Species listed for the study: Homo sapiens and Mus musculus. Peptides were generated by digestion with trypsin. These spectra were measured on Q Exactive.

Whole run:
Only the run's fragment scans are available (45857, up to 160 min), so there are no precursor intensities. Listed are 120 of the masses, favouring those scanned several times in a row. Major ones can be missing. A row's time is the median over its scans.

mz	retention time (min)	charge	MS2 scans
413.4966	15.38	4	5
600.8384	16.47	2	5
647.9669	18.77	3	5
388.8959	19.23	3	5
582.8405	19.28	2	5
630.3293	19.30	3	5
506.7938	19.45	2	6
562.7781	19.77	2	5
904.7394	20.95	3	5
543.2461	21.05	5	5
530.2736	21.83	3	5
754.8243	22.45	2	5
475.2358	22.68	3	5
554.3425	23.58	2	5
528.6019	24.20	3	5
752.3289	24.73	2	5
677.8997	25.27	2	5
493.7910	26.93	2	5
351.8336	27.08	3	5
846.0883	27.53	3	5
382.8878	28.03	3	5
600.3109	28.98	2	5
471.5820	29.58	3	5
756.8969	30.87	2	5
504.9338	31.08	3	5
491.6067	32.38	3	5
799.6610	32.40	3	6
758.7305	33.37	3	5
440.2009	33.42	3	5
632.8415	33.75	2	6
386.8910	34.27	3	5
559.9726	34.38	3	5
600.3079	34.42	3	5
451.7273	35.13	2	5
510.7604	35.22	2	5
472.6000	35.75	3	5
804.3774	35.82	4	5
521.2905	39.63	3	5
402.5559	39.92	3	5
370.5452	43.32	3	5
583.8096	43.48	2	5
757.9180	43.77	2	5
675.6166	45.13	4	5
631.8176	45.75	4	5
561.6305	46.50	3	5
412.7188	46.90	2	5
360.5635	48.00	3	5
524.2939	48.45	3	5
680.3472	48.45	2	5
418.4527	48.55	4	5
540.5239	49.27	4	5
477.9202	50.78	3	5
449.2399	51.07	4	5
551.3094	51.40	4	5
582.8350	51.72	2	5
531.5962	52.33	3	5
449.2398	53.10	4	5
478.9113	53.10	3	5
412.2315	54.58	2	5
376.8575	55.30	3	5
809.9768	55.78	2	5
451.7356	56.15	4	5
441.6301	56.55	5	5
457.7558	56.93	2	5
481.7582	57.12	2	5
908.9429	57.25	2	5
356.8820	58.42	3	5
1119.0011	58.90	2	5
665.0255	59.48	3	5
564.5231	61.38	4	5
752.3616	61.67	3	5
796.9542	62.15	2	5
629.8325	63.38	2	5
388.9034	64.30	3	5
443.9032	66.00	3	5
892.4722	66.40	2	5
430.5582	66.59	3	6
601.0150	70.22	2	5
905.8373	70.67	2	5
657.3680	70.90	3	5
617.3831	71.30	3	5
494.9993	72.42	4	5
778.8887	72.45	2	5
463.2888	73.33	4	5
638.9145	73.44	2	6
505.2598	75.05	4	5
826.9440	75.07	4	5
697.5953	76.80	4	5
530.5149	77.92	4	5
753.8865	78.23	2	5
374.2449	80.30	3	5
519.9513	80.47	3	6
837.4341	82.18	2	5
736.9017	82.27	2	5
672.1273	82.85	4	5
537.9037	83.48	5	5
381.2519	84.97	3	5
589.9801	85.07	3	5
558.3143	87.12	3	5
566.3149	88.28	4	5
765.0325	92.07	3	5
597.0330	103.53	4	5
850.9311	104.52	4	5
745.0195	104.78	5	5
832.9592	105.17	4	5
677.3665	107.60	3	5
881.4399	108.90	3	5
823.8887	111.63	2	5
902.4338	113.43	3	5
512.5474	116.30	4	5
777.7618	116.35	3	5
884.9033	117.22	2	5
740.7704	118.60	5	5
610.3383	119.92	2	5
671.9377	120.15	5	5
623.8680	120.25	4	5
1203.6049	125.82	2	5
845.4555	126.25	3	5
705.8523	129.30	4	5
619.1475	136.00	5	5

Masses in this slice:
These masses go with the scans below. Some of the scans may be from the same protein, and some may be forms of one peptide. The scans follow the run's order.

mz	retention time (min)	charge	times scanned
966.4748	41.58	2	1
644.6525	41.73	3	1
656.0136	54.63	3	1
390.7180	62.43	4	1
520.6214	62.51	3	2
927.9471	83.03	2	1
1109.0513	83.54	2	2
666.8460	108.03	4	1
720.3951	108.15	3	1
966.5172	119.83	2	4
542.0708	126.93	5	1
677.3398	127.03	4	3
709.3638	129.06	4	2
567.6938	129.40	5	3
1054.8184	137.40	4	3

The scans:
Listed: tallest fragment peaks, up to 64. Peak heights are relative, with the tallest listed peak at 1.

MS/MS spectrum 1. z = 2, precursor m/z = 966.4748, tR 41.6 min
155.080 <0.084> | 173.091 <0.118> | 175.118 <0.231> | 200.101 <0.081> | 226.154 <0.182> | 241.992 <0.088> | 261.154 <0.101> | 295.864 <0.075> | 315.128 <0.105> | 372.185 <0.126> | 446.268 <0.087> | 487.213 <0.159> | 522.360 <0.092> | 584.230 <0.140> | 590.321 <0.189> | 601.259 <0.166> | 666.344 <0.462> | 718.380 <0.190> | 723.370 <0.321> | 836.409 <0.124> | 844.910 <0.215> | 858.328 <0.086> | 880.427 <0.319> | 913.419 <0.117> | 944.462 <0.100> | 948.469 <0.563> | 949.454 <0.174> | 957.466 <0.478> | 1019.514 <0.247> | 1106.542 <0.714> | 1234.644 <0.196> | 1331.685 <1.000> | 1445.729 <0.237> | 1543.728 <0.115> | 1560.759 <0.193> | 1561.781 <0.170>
Fragment assignments: 175.118 is y1 +R, 446.268 is y4 +TGI, 590.321 is y6 +SG, 718.380 is y7 +Q, 948.469 is y9 +TE, 1019.514 is y10 +A, 1106.542 is y11 +S, 1234.644 is y12 +K, 1331.685 is y13 +P, 666.344 is y13++, 1445.729 is y14 +N, 723.370 is y14++, 1560.759 is y15 +D, 844.910 is y16++ +Q, 880.427 is y17++ +A, 173.091 is b2 +AT, 372.185 is b4 +AQ, 487.213 is b5 +D, 601.259 is b6 +N, 913.419 is b9 +PKS, 1543.728 is y15-NH3, 836.409 is y16-NH3++, 155.080 is b2-H2O, 584.230 is b6-NH3, 957.466 is parent-H2O++, 200.101 is internal AQ, 226.154 is internal PK, 315.128 is internal AQD
Proposed peptide: ATAQDNPKSATEQSGTGIR
Est. probability: 0.99

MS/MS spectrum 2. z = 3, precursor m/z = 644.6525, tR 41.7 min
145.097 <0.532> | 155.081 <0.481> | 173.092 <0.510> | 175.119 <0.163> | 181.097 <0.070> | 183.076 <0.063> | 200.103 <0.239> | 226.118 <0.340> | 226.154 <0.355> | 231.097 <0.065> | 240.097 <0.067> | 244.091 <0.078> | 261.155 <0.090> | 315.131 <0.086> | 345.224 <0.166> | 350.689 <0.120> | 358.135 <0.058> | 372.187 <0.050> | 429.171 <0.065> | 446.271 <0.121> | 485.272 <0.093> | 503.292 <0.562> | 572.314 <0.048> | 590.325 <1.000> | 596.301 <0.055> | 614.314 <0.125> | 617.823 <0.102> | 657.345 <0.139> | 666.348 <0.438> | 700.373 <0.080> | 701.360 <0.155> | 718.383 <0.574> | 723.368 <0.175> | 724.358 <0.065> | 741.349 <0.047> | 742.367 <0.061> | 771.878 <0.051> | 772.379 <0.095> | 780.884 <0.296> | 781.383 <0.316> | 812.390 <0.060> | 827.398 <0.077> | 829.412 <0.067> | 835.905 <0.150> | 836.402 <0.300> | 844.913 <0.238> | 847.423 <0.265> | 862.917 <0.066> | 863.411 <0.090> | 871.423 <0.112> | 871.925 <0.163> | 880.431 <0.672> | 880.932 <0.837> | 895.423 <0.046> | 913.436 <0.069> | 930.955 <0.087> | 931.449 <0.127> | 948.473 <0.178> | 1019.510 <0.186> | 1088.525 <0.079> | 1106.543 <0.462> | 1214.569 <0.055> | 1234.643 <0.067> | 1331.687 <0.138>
The same neutral mass as scan 1, at another charge and at about the same time. The peaks in common include scan 1's y10, y11, y12, y13, y13++, y14++, y16++ and y17++.
Fragment assignments: 175.119 is y1 +R, 345.224 is y3 +GI, 446.271 is y4 +T, 503.292 is y5 +G, 590.325 is y6 +S, 718.383 is y7 +Q, 847.423 is y8 +E, 948.473 is y9 +T, 1019.510 is y10 +A, 1106.543 is y11 +S, 1234.643 is y12 +K, 617.823 is y12++, 1331.687 is y13 +P, 666.348 is y13++, 723.368 is y14++ +N, 780.884 is y15++ +D, 844.913 is y16++ +Q, 880.431 is y17++ +A, 930.955 is y18++ +T, 173.092 is b2 +AT, 372.187 is b4 +AQ, 913.436 is b9, 1214.569 is b12 +ATE, 572.314 is y6-H2O, 700.373 is y7-H2O, 701.360 is y7-NH3, 350.689 is y7-H2O++, 829.412 is y8-H2O, 931.449 is y9-NH3, 1088.525 is y11-H2O, 657.345 is y13-H2O++, 771.878 is y15-H2O++, 835.905 is y16-H2O++, 836.402 is y16-NH3++, 871.423 is y17-H2O++, 871.925 is y17-NH3++, 155.081 is b2-H2O, 226.118 is b3-H2O, 895.423 is b9-H2O, 145.097 is a2, 200.103 is internal AQ, 226.154 is internal PK, 231.097 is internal TE, 244.091 is internal QD, 315.131 is internal AQD, 358.135 is internal QDN, 429.171 is internal AQDN, 485.272 is internal PKSAT, 614.314 is internal PKSATE, 781.383 is y15++ M+1, 880.932 is y17++ M+1
Proposed peptide: ATAQDNPKSATEQSGTGIR
Est. probability: 0.99

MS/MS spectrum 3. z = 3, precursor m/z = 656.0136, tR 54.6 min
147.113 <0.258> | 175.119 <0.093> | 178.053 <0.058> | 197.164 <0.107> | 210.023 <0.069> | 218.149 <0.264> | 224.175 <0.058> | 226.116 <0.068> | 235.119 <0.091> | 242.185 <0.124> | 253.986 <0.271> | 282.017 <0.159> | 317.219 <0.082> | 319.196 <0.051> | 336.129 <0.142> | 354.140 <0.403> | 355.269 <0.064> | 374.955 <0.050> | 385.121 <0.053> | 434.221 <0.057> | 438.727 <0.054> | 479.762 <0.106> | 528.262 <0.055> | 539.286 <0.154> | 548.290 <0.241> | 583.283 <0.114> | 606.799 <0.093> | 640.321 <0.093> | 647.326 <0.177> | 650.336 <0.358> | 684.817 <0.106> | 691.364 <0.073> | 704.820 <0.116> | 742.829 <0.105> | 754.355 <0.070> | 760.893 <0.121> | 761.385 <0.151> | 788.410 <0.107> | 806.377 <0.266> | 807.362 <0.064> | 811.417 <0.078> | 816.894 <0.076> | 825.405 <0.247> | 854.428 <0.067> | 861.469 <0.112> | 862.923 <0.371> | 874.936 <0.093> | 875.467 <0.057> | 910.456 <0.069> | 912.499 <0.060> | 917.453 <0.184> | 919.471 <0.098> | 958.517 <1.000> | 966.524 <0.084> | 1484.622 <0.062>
Fragment assignments: 147.113 is y1 +K, 218.149 is y2 +A, 317.219 is y3 +V, 788.410 is y7, 917.453 is y8 +E, 684.817 is y12++, 806.377 is y14++ +KD, 862.923 is y15++ +I, 919.471 is y16++ +I, 242.185 is b2 +KI, 355.269 is b3 +I, 912.499 is b8, 647.326 is b11++ +HED, 760.893 is b13++ +LN, 825.405 is b14++ +E, 874.936 is b15++ +V, 910.456 is b16++ +A, 583.283 is y10-NH3++, 854.428 is y15-NH3++, 224.175 is b2-H2O, 816.894 is b14-NH3++, 650.336 is parent-NH3+++
Proposed peptide: KIIKDGEQHEDLNEVAK
Est. probability: 0.99

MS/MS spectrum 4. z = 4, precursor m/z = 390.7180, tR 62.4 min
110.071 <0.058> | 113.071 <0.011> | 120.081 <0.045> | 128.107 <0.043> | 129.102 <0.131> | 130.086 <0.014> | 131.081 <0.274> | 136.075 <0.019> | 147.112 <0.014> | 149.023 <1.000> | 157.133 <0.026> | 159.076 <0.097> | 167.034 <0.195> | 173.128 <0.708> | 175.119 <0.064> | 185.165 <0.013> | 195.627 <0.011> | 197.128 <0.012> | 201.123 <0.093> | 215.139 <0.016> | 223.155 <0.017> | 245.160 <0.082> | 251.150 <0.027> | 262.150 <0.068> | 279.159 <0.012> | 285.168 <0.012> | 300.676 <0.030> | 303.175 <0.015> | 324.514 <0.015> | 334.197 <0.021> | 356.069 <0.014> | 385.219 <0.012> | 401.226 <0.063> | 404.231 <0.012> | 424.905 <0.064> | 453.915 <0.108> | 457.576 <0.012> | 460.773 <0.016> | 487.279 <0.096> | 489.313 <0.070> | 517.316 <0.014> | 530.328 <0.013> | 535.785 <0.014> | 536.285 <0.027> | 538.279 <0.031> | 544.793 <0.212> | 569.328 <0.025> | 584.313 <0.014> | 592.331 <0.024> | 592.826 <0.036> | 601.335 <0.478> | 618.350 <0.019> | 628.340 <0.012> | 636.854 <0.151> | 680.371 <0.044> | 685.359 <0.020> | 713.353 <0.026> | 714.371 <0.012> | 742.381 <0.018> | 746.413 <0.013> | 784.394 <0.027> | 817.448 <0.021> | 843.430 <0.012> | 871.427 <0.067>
Fragment assignments: 175.119 is y1 +R, 262.150 is y2 +S, 195.627 is y3++ +K, 489.313 is y4 +V, 245.160 is y4++, 618.350 is y5 +E, 746.413 is y7 +GA, 817.448 is y8 +A, 487.279 is y9++ +R, 544.793 is y10++ +D, 601.335 is y11++ +I, 401.226 is y11+++, 636.854 is y12++ +A, 424.905 is y12+++, 680.371 is y13++ +S, 453.915 is y13+++, 201.123 is b2 +SL, 300.676 is y5-H2O++, 535.785 is y10-H2O++, 592.331 is y11-H2O++, 592.826 is y11-NH3++, 628.340 is y12-NH3++, 173.128 is a2, 131.081 is internal SA-CO, 159.076 is internal SA, 285.168 is internal RAG, 385.219 is internal IDR
Proposed peptide: SLSAIDRAGAEVKSR
Est. probability: 0.99

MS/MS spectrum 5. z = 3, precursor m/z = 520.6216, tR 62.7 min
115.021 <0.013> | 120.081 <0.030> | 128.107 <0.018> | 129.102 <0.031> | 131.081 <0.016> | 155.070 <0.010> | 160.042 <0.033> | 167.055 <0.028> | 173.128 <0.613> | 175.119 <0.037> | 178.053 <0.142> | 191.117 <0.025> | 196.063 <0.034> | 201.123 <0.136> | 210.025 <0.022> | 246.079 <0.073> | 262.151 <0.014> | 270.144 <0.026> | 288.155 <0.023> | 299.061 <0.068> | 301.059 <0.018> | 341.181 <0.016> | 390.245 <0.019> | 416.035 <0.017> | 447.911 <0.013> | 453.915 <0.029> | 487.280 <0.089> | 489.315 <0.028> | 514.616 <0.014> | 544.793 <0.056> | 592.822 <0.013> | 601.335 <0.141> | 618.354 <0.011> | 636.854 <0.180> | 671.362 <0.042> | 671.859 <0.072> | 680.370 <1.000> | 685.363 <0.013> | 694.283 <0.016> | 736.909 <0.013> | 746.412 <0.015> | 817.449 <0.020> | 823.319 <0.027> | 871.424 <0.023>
Same neutral mass as scan 4, in a different charge state and at about the same time. Shared peaks include scan 4's y7, y8, y9++, y10++, y11++, y12++, y13++ and y13+++.
Fragment assignments: 175.119 is y1 +R, 262.151 is y2 +S, 390.245 is y3 +K, 489.315 is y4 +V, 618.354 is y5 +E, 746.412 is y7 +GA, 817.449 is y8 +A, 487.280 is y9++ +R, 544.793 is y10++ +D, 601.335 is y11++ +I, 636.854 is y12++ +A, 680.370 is y13++ +S, 453.915 is y13+++, 736.909 is y14++ +L, 201.123 is b2 +SL, 288.155 is b3 +S, 592.822 is y11-NH3++, 671.362 is y13-H2O++, 671.859 is y13-NH3++, 270.144 is b3-H2O, 341.181 is b4-H2O, 173.128 is a2, 514.616 is parent-H2O+++
Proposed peptide: SLSAIDRAGAEVKSR
Est. probability: 0.99

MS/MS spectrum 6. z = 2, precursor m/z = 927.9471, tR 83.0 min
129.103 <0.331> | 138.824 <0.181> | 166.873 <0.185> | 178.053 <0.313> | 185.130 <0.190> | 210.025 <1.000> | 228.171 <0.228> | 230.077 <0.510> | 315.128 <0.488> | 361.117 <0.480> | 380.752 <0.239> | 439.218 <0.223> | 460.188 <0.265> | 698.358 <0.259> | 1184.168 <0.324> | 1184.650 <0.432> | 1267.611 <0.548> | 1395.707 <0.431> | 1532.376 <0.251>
Fragment assignments: 439.218 is y3 +YEK, 1267.611 is y11, 1395.707 is y12 +K, 698.358 is y12++, 230.077 is b2 +DN, 361.117 is b3 +M, 460.188 is b4 +V, 129.103 is y1-H2O
Proposed peptide: DNMVKLNDGSQITYEK
Est. probability: 0.90

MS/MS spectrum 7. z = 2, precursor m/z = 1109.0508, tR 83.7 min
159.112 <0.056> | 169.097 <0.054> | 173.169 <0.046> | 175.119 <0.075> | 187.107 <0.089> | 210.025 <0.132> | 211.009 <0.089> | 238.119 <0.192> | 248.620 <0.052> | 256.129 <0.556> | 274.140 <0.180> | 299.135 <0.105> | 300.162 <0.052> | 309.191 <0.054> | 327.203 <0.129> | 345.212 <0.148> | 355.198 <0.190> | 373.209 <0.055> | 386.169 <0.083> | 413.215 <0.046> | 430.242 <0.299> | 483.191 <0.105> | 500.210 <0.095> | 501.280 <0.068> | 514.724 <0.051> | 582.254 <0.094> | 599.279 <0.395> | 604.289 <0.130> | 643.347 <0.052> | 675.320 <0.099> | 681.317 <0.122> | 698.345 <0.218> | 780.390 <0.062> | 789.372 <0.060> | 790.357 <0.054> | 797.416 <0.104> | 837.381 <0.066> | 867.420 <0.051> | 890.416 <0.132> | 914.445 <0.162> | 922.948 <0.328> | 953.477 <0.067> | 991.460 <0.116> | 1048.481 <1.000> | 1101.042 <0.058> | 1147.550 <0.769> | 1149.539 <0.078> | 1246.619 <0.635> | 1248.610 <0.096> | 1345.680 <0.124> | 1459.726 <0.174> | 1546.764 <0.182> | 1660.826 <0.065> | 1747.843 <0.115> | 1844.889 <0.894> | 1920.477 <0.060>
Fragment assignments: 175.119 is y1 +R, 430.242 is y4 +PSA, 501.280 is y5 +A, 604.289 is y6 +C, 675.320 is y7 +A, 789.372 is y8 +N, 890.416 is y9 +T, 991.460 is y10 +T, 1048.481 is y11 +G, 1147.550 is y12 +V, 1246.619 is y13 +V, 1345.680 is y14 +V, 1459.726 is y15 +N, 1546.764 is y16 +S, 1660.826 is y17 +N, 1747.843 is y18 +S, 1844.889 is y19 +P, 922.948 is y19++, 187.107 is b2 +VS, 274.140 is b3 +S, 373.209 is b4 +V, 413.215 is y4-NH3, 914.445 is y19-NH3++, 169.097 is b2-H2O, 256.129 is b3-H2O, 355.198 is b4-H2O, 953.477 is b10-H2O, 159.112 is a2, 345.212 is a4, 299.135 is internal PSN, 386.169 is internal PSNS, 500.210 is internal PSNSN, 599.279 is internal PSNSNV
Proposed peptide: VSSVPSNSNVVVGTTNACAPSAR
Est. probability: 0.99

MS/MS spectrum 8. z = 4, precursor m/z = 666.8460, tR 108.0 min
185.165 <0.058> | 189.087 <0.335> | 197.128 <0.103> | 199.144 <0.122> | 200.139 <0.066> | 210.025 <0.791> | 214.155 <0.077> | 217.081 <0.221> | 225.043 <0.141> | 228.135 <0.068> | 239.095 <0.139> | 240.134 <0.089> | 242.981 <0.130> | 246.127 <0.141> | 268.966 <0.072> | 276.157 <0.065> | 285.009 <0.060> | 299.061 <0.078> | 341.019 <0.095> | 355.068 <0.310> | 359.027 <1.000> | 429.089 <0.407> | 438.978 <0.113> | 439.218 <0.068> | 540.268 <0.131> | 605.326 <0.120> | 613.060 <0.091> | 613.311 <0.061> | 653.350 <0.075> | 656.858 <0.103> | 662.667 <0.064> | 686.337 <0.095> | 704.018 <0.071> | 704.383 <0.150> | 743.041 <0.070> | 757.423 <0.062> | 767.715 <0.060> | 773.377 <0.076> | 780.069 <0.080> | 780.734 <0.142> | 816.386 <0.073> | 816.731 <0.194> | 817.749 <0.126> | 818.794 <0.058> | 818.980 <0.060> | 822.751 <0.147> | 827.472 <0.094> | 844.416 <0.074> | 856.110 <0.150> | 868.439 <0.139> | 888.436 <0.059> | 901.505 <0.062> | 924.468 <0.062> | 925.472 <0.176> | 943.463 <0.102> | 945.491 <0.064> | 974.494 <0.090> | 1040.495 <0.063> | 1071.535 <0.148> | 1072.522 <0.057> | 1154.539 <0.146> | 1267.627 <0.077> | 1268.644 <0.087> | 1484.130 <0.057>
Fragment assignments: 276.157 is y2 +EK, 439.218 is y3 +Y, 540.268 is y4 +T, 653.350 is y5 +I, 868.439 is y7 +SQ, 925.472 is y8 +G, 1040.495 is y9 +D, 1154.539 is y10 +N, 1267.627 is y11 +L, 704.018 is y18+++, 780.069 is y20+++ +LD, 822.751 is y21+++ +Q, 199.144 is b2 +VV
Proposed peptide: VVQLDVRDNMVKLNDGSQITYEK
Est. probability: 0.99

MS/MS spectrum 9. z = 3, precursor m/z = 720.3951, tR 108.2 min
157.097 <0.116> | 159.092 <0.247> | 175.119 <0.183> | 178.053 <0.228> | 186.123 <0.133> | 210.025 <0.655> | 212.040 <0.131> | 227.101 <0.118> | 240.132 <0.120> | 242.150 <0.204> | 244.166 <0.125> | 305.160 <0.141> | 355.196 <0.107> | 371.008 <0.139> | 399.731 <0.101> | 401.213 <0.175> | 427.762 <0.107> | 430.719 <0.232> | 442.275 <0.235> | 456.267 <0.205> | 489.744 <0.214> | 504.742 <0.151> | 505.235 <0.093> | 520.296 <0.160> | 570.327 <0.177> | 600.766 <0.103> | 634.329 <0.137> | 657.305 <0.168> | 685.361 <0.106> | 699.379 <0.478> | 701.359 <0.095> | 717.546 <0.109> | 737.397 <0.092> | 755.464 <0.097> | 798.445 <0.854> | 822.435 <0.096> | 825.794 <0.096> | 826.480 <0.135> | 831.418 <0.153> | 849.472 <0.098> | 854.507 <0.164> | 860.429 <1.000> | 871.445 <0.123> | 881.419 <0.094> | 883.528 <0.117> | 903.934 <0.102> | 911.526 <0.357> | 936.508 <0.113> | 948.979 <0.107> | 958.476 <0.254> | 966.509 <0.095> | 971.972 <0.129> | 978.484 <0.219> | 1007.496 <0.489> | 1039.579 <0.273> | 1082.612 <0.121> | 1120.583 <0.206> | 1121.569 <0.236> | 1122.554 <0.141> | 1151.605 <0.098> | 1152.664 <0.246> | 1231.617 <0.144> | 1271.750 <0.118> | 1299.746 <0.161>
Fragment assignments: 634.329 is y6, 860.429 is y8 +PE, 430.719 is y8++, 1007.496 is y9 +F, 1120.583 is y10 +L, 966.509 is y18++, 570.327 is b6, 699.379 is b7 +E, 798.445 is b8 +V, 399.731 is b8++, 911.526 is b9 +I, 456.267 is b9++, 1039.579 is b10 +Q, 520.296 is b10++, 1152.664 is b11 +L, 1299.746 is b12 +F, 186.123 is y2-H2O, 1231.617 is y11-NH3, 883.528 is a9, 1271.750 is a12, 227.101 is internal PE, 242.150 is internal IQ, 355.196 is internal PEK, 657.305 is internal PEKGNM
Proposed peptide: ARALGTEVIQLFPEKGNMGK
Est. probability: 0.90
Likely co-fragmented peptide: SQHERDPWYSWDQPGLR, 3+, precursor 719.67. Ions: 175.119 is y1, 442.275 is y4, 685.361 is y6, 871.445 is y7, 958.476 is y8

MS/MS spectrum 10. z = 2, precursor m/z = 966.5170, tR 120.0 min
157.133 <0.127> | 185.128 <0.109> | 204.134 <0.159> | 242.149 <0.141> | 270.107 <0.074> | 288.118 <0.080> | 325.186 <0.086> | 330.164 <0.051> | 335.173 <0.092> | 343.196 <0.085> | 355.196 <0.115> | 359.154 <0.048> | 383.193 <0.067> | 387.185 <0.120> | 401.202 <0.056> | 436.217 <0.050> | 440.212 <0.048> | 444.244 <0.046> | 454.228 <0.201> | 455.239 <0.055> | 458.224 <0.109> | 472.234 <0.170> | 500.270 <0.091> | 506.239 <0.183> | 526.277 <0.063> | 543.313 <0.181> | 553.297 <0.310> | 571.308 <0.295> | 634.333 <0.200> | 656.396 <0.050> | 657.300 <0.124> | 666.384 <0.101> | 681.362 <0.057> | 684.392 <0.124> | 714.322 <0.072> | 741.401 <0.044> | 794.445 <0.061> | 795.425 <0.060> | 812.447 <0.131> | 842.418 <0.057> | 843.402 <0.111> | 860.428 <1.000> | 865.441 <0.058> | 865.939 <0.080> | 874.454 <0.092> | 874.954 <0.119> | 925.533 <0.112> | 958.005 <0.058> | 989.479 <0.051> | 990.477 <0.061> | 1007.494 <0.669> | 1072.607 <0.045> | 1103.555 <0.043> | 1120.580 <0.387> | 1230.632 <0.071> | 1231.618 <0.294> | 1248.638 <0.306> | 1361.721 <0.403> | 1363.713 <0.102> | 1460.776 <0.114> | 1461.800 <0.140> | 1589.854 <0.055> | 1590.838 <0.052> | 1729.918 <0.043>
Compared with scan 9, this peptide measures about 227.14 Da lighter. Shared peaks include that scan's y6, y8, y9 and y10. Moved by the same mass: that scan's b7 to 472.234 (b5 here), b8 to 571.308 (b6 here), b9 to 684.392 (b7 here), b10 to 812.447 (b8 here), b11 to 925.533 (b9 here).
Fragment assignments: 204.134 is y2 +GK, 335.173 is y3 +M, 506.239 is y5 +GN, 634.333 is y6 +K, 860.428 is y8 +PE, 1007.494 is y9 +F, 1120.580 is y10 +L, 1248.638 is y11 +Q, 1361.721 is y12 +I, 681.362 is y12++, 1460.776 is y13 +V, 795.425 is y14++ +E, 874.454 is y16++ +GT, 185.128 is b2 +AL, 242.149 is b3 +G, 343.196 is b4 +T, 472.234 is b5 +E, 571.308 is b6 +V, 684.392 is b7 +I, 812.447 is b8 +Q, 925.533 is b9 +L, 1072.607 is b10 +F, 842.418 is y8-H2O, 843.402 is y8-NH3, 989.479 is y9-H2O, 990.477 is y9-NH3, 1103.555 is y10-NH3, 1230.632 is y11-H2O, 1231.618 is y11-NH3, 865.441 is y16-H2O++, 865.939 is y16-NH3++, 325.186 is b4-H2O, 454.228 is b5-H2O, 553.297 is b6-H2O, 666.384 is b7-H2O, 794.445 is b8-H2O, 157.133 is a2, 444.244 is a5, 543.313 is a6, 656.396 is a7, 958.005 is parent-NH3++, 270.107 is internal GTE-H2O, 288.118 is internal GTE, 330.164 is internal TEV, 355.196 is internal PEK, 387.185 is internal GTEV, 401.202 is internal LGTE, 657.300 is internal PEKGNM, 874.954 is y16++ M+1
Proposed peptide: ALGTEVIQLFPEKGNMGK
Est. probability: 0.99

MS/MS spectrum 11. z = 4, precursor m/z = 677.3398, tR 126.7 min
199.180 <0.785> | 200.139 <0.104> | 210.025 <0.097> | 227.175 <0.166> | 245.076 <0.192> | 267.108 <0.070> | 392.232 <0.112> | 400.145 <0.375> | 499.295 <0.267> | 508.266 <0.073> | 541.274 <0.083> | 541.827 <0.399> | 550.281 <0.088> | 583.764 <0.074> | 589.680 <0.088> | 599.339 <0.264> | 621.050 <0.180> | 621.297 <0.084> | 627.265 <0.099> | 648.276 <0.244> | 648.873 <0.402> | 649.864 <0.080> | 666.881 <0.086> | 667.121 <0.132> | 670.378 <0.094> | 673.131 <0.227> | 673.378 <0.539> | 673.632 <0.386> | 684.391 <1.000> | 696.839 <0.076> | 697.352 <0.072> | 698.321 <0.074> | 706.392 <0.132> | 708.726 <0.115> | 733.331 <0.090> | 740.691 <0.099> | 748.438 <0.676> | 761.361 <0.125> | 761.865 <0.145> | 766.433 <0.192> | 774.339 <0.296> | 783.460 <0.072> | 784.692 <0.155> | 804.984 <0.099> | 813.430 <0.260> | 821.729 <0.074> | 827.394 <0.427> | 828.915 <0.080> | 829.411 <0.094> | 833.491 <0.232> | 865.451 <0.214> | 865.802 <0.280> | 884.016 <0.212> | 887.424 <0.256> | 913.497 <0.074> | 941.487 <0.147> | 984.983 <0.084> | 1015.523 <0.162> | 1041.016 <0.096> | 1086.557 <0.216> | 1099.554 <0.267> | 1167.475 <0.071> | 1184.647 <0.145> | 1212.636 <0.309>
Fragment assignments: 400.145 is y3 +HED, 627.265 is y5 +NI, 774.339 is y6 +F, 887.424 is y7 +L, 1015.523 is y8 +K, 508.266 is y8++, 1086.557 is y9 +A, 828.915 is y14++, 784.692 is y20+++, 827.394 is y21+++ +K, 227.175 is b2 +II, 696.839 is b12++, 761.361 is b13++ +E, 245.076 is y2-H2O, 199.180 is a2, 761.865 is b13++ M+1, 829.411 is y14++ M+1
Proposed peptide: IIKDGEQHEDLNEVAKLFNIHED
Est. probability: 0.99
Likely co-fragmented peptide: ISVREPMQTGIKAVDSLVPIGRGQR, 4+, precursor 677.63. Ions: 783.460 is y7, 813.430 is b7, 941.487 is b8, 1099.554 is b10, 1212.636 is b11

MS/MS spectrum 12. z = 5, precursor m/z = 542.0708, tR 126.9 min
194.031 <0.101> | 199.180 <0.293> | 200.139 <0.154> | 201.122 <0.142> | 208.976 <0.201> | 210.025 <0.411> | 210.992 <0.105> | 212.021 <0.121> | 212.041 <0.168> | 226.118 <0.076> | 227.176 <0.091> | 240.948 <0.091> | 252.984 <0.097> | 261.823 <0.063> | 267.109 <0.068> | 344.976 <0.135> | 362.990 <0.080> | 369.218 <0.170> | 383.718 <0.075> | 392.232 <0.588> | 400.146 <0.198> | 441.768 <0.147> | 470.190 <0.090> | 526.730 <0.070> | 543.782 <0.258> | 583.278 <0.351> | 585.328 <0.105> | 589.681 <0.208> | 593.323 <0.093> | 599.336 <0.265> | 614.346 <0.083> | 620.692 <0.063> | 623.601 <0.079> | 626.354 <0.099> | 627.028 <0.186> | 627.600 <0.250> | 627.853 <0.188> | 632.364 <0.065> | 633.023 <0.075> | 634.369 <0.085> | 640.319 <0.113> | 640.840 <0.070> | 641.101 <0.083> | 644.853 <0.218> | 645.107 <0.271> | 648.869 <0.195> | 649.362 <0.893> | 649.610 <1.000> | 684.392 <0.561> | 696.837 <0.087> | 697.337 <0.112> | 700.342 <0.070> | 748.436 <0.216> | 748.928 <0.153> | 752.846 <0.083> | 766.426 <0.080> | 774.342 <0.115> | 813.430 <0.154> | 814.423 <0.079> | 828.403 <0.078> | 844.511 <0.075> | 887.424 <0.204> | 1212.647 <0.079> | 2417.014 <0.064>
Same neutral mass as scan 11, in a different charge state and at about the same time. Recurring here: scan 11's b2, b12++, y3, y6 and y7.
Fragment assignments: 400.146 is y3 +HED, 774.342 is y6 +FNI, 887.424 is y7 +L, 543.782 is y9++ +AK, 227.176 is b2 +II, 583.278 is b10++, 696.837 is b12++ +LN, 752.846 is b13-NH3++, 199.180 is a2, 697.337 is b12++ M+1
Proposed peptide: IIKDGEQHEDLNEVAKLFNIHED
Est. probability: 0.90

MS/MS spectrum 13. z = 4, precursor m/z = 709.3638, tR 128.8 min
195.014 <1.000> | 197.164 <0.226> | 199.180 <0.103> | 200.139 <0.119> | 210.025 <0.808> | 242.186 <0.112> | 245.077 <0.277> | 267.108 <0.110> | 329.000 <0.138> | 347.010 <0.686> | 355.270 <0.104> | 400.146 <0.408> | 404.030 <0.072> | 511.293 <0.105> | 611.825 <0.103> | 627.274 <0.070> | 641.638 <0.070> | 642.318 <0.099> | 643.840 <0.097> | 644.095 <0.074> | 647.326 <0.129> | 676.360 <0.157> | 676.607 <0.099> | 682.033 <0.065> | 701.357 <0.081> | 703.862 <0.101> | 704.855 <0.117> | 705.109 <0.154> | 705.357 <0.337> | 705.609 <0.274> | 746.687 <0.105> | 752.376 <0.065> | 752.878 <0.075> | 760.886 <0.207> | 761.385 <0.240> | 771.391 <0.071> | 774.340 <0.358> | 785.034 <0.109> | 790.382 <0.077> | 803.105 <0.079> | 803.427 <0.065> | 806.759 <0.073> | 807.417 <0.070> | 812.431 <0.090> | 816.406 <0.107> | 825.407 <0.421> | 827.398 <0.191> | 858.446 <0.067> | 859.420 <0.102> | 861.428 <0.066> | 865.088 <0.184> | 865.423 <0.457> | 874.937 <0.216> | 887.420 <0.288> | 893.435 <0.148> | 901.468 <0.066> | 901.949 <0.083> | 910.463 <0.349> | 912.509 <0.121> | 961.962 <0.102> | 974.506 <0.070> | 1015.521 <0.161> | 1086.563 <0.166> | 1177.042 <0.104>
Compared with scan 11, this peptide measures about 128.10 Da heavier. Recurring here: scan 11's y3, y5, y6, y7, y8, y9 and y21+++. Moved by the same mass, divided by the ion's charge: scan 11's b2 to 355.270 (b3 here), b12++ to 760.886 (b13++ here), b13++ to 825.407 (b14++ here).
Fragment assignments: 400.146 is y3 +HED, 627.274 is y5 +NI, 774.340 is y6 +F, 887.420 is y7 +L, 1015.521 is y8 +K, 1086.563 is y9 +A, 771.391 is y13++, 893.435 is y15++ +ED, 961.962 is y16++ +H, 641.638 is y16+++, 827.398 is y21+++, 865.088 is y22+++ +I, 242.186 is b2 +KI, 355.270 is b3 +I, 200.139 is b5+++ +KD, 912.509 is b8 +GEQ, 647.326 is b11++ +HED, 703.862 is b12++ +L, 760.886 is b13++ +N, 825.407 is b14++ +E, 874.937 is b15++ +V, 910.463 is b16++ +A, 974.506 is b17++ +K, 812.431 is b21+++, 245.077 is y2-H2O, 752.376 is b13-NH3++, 816.406 is b14-H2O++, 901.468 is b16-H2O++, 901.949 is b16-NH3++, 704.855 is parent-H2O++++, 705.109 is parent-NH3++++, 267.108 is internal HE, 705.357 is parent-NH3++++ M+1, 705.609 is parent-NH3++++ M+2, 752.878 is b13-NH3++ M+1, 761.385 is b13++ M+1, 865.423 is y22+++ M+1
Proposed peptide: KIIKDGEQHEDLNEVAKLFNIHED
Est. probability: 0.99

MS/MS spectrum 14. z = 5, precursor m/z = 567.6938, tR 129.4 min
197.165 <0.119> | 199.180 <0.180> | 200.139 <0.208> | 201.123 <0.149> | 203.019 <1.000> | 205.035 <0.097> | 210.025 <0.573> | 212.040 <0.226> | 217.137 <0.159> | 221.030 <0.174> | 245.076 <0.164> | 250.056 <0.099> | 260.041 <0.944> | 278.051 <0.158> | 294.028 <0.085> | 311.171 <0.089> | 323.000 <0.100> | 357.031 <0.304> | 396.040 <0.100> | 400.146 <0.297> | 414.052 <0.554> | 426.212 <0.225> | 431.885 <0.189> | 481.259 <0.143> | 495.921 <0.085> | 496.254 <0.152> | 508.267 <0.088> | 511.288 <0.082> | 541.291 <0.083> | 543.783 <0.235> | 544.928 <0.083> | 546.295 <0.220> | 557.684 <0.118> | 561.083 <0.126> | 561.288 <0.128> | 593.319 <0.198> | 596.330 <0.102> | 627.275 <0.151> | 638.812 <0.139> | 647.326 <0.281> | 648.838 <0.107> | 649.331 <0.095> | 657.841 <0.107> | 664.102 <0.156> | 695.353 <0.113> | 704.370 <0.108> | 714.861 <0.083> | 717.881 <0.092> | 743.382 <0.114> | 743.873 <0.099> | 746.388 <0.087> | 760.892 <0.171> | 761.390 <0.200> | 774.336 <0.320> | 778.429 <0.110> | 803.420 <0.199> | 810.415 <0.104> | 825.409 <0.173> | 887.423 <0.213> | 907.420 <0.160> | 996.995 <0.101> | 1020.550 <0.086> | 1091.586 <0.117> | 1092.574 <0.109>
The same neutral mass as scan 13, in a different charge state. Shared peaks include scan 13's b5+++, b11++, b13++, b14++, y3, y5, y6 and y7.
Fragment assignments: 400.146 is y3 +HED, 627.275 is y5 +NI, 774.336 is y6 +F, 887.423 is y7 +L, 508.267 is y8++ +K, 543.783 is y9++ +A, 593.319 is y10++ +V, 657.841 is y11++ +E, 714.861 is y12++ +N, 200.139 is b5+++, 647.326 is b11++, 431.885 is b11+++, 760.892 is b13++ +LN, 825.409 is b14++ +E, 245.076 is y2-H2O, 648.838 is y11-H2O++, 649.331 is y11-NH3++, 638.812 is b11-NH3++, 695.353 is b12-NH3++, 761.390 is b13++ M+1
Proposed peptide: KIIKDGEQHEDLNEVAKLFNIHED
Est. probability: 0.90

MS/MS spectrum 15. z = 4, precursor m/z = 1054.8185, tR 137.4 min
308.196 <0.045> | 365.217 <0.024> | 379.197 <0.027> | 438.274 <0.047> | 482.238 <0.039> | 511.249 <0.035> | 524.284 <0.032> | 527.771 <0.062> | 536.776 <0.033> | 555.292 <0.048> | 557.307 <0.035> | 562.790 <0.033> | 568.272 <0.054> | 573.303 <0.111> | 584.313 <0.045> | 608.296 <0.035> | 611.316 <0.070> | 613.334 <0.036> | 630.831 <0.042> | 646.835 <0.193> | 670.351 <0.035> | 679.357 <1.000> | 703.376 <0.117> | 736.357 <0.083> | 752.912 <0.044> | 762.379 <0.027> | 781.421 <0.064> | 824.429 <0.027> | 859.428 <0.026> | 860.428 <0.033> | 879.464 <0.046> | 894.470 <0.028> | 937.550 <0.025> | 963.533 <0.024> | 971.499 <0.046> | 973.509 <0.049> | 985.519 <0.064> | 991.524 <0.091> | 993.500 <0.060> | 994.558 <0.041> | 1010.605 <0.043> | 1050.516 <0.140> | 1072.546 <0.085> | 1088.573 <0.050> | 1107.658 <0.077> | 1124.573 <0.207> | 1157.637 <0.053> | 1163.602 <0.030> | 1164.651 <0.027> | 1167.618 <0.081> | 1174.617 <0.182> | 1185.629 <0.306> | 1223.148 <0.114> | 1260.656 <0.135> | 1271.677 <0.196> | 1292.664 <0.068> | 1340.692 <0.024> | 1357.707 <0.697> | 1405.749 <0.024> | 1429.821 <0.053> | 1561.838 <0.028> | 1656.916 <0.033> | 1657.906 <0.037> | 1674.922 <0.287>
Fragment assignments: none made
Proposed peptide: not identified

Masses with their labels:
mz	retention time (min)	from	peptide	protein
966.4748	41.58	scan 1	ATAQDNPKSATEQSGTGIR	AIFM1
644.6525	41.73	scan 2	ATAQDNPKSATEQSGTGIR	AIFM1
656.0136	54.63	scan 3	KIIKDGEQHEDLNEVAK	AIFM1
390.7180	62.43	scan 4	SLSAIDRAGAEVKSR	AIFM1
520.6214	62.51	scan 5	SLSAIDRAGAEVKSR	AIFM1
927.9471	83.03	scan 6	DNMVKLNDGSQITYEK	AIFM1
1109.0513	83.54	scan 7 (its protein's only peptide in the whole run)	VSSVPSNSNVVVGTTNACAPSAR	KRT86 (or a close relative), a contaminant (rests on one peptide)
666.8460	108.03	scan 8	VVQLDVRDNMVKLNDGSQITYEK	AIFM1
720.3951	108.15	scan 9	ARALGTEVIQLFPEKGNMGK	AIFM1
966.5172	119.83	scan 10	ALGTEVIQLFPEKGNMGK	AIFM1
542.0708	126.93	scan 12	IIKDGEQHEDLNEVAKLFNIHED	AIFM1
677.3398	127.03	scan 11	IIKDGEQHEDLNEVAKLFNIHED	AIFM1
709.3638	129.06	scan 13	KIIKDGEQHEDLNEVAKLFNIHED	AIFM1
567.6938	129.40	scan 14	KIIKDGEQHEDLNEVAKLFNIHED	AIFM1
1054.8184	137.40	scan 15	not assigned	-

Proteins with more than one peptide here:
- Scans 1, 2, 3, 4, 5, 6, 8, 9, 10, 11, 12, 13 and 14: 9 peptides of Apoptosis-inducing factor 1, mitochondrial (AIFM1, O95831). These scans cover residues 233-255, 266-280, 323-342, 511-529 and 590-613 of its 613 residues.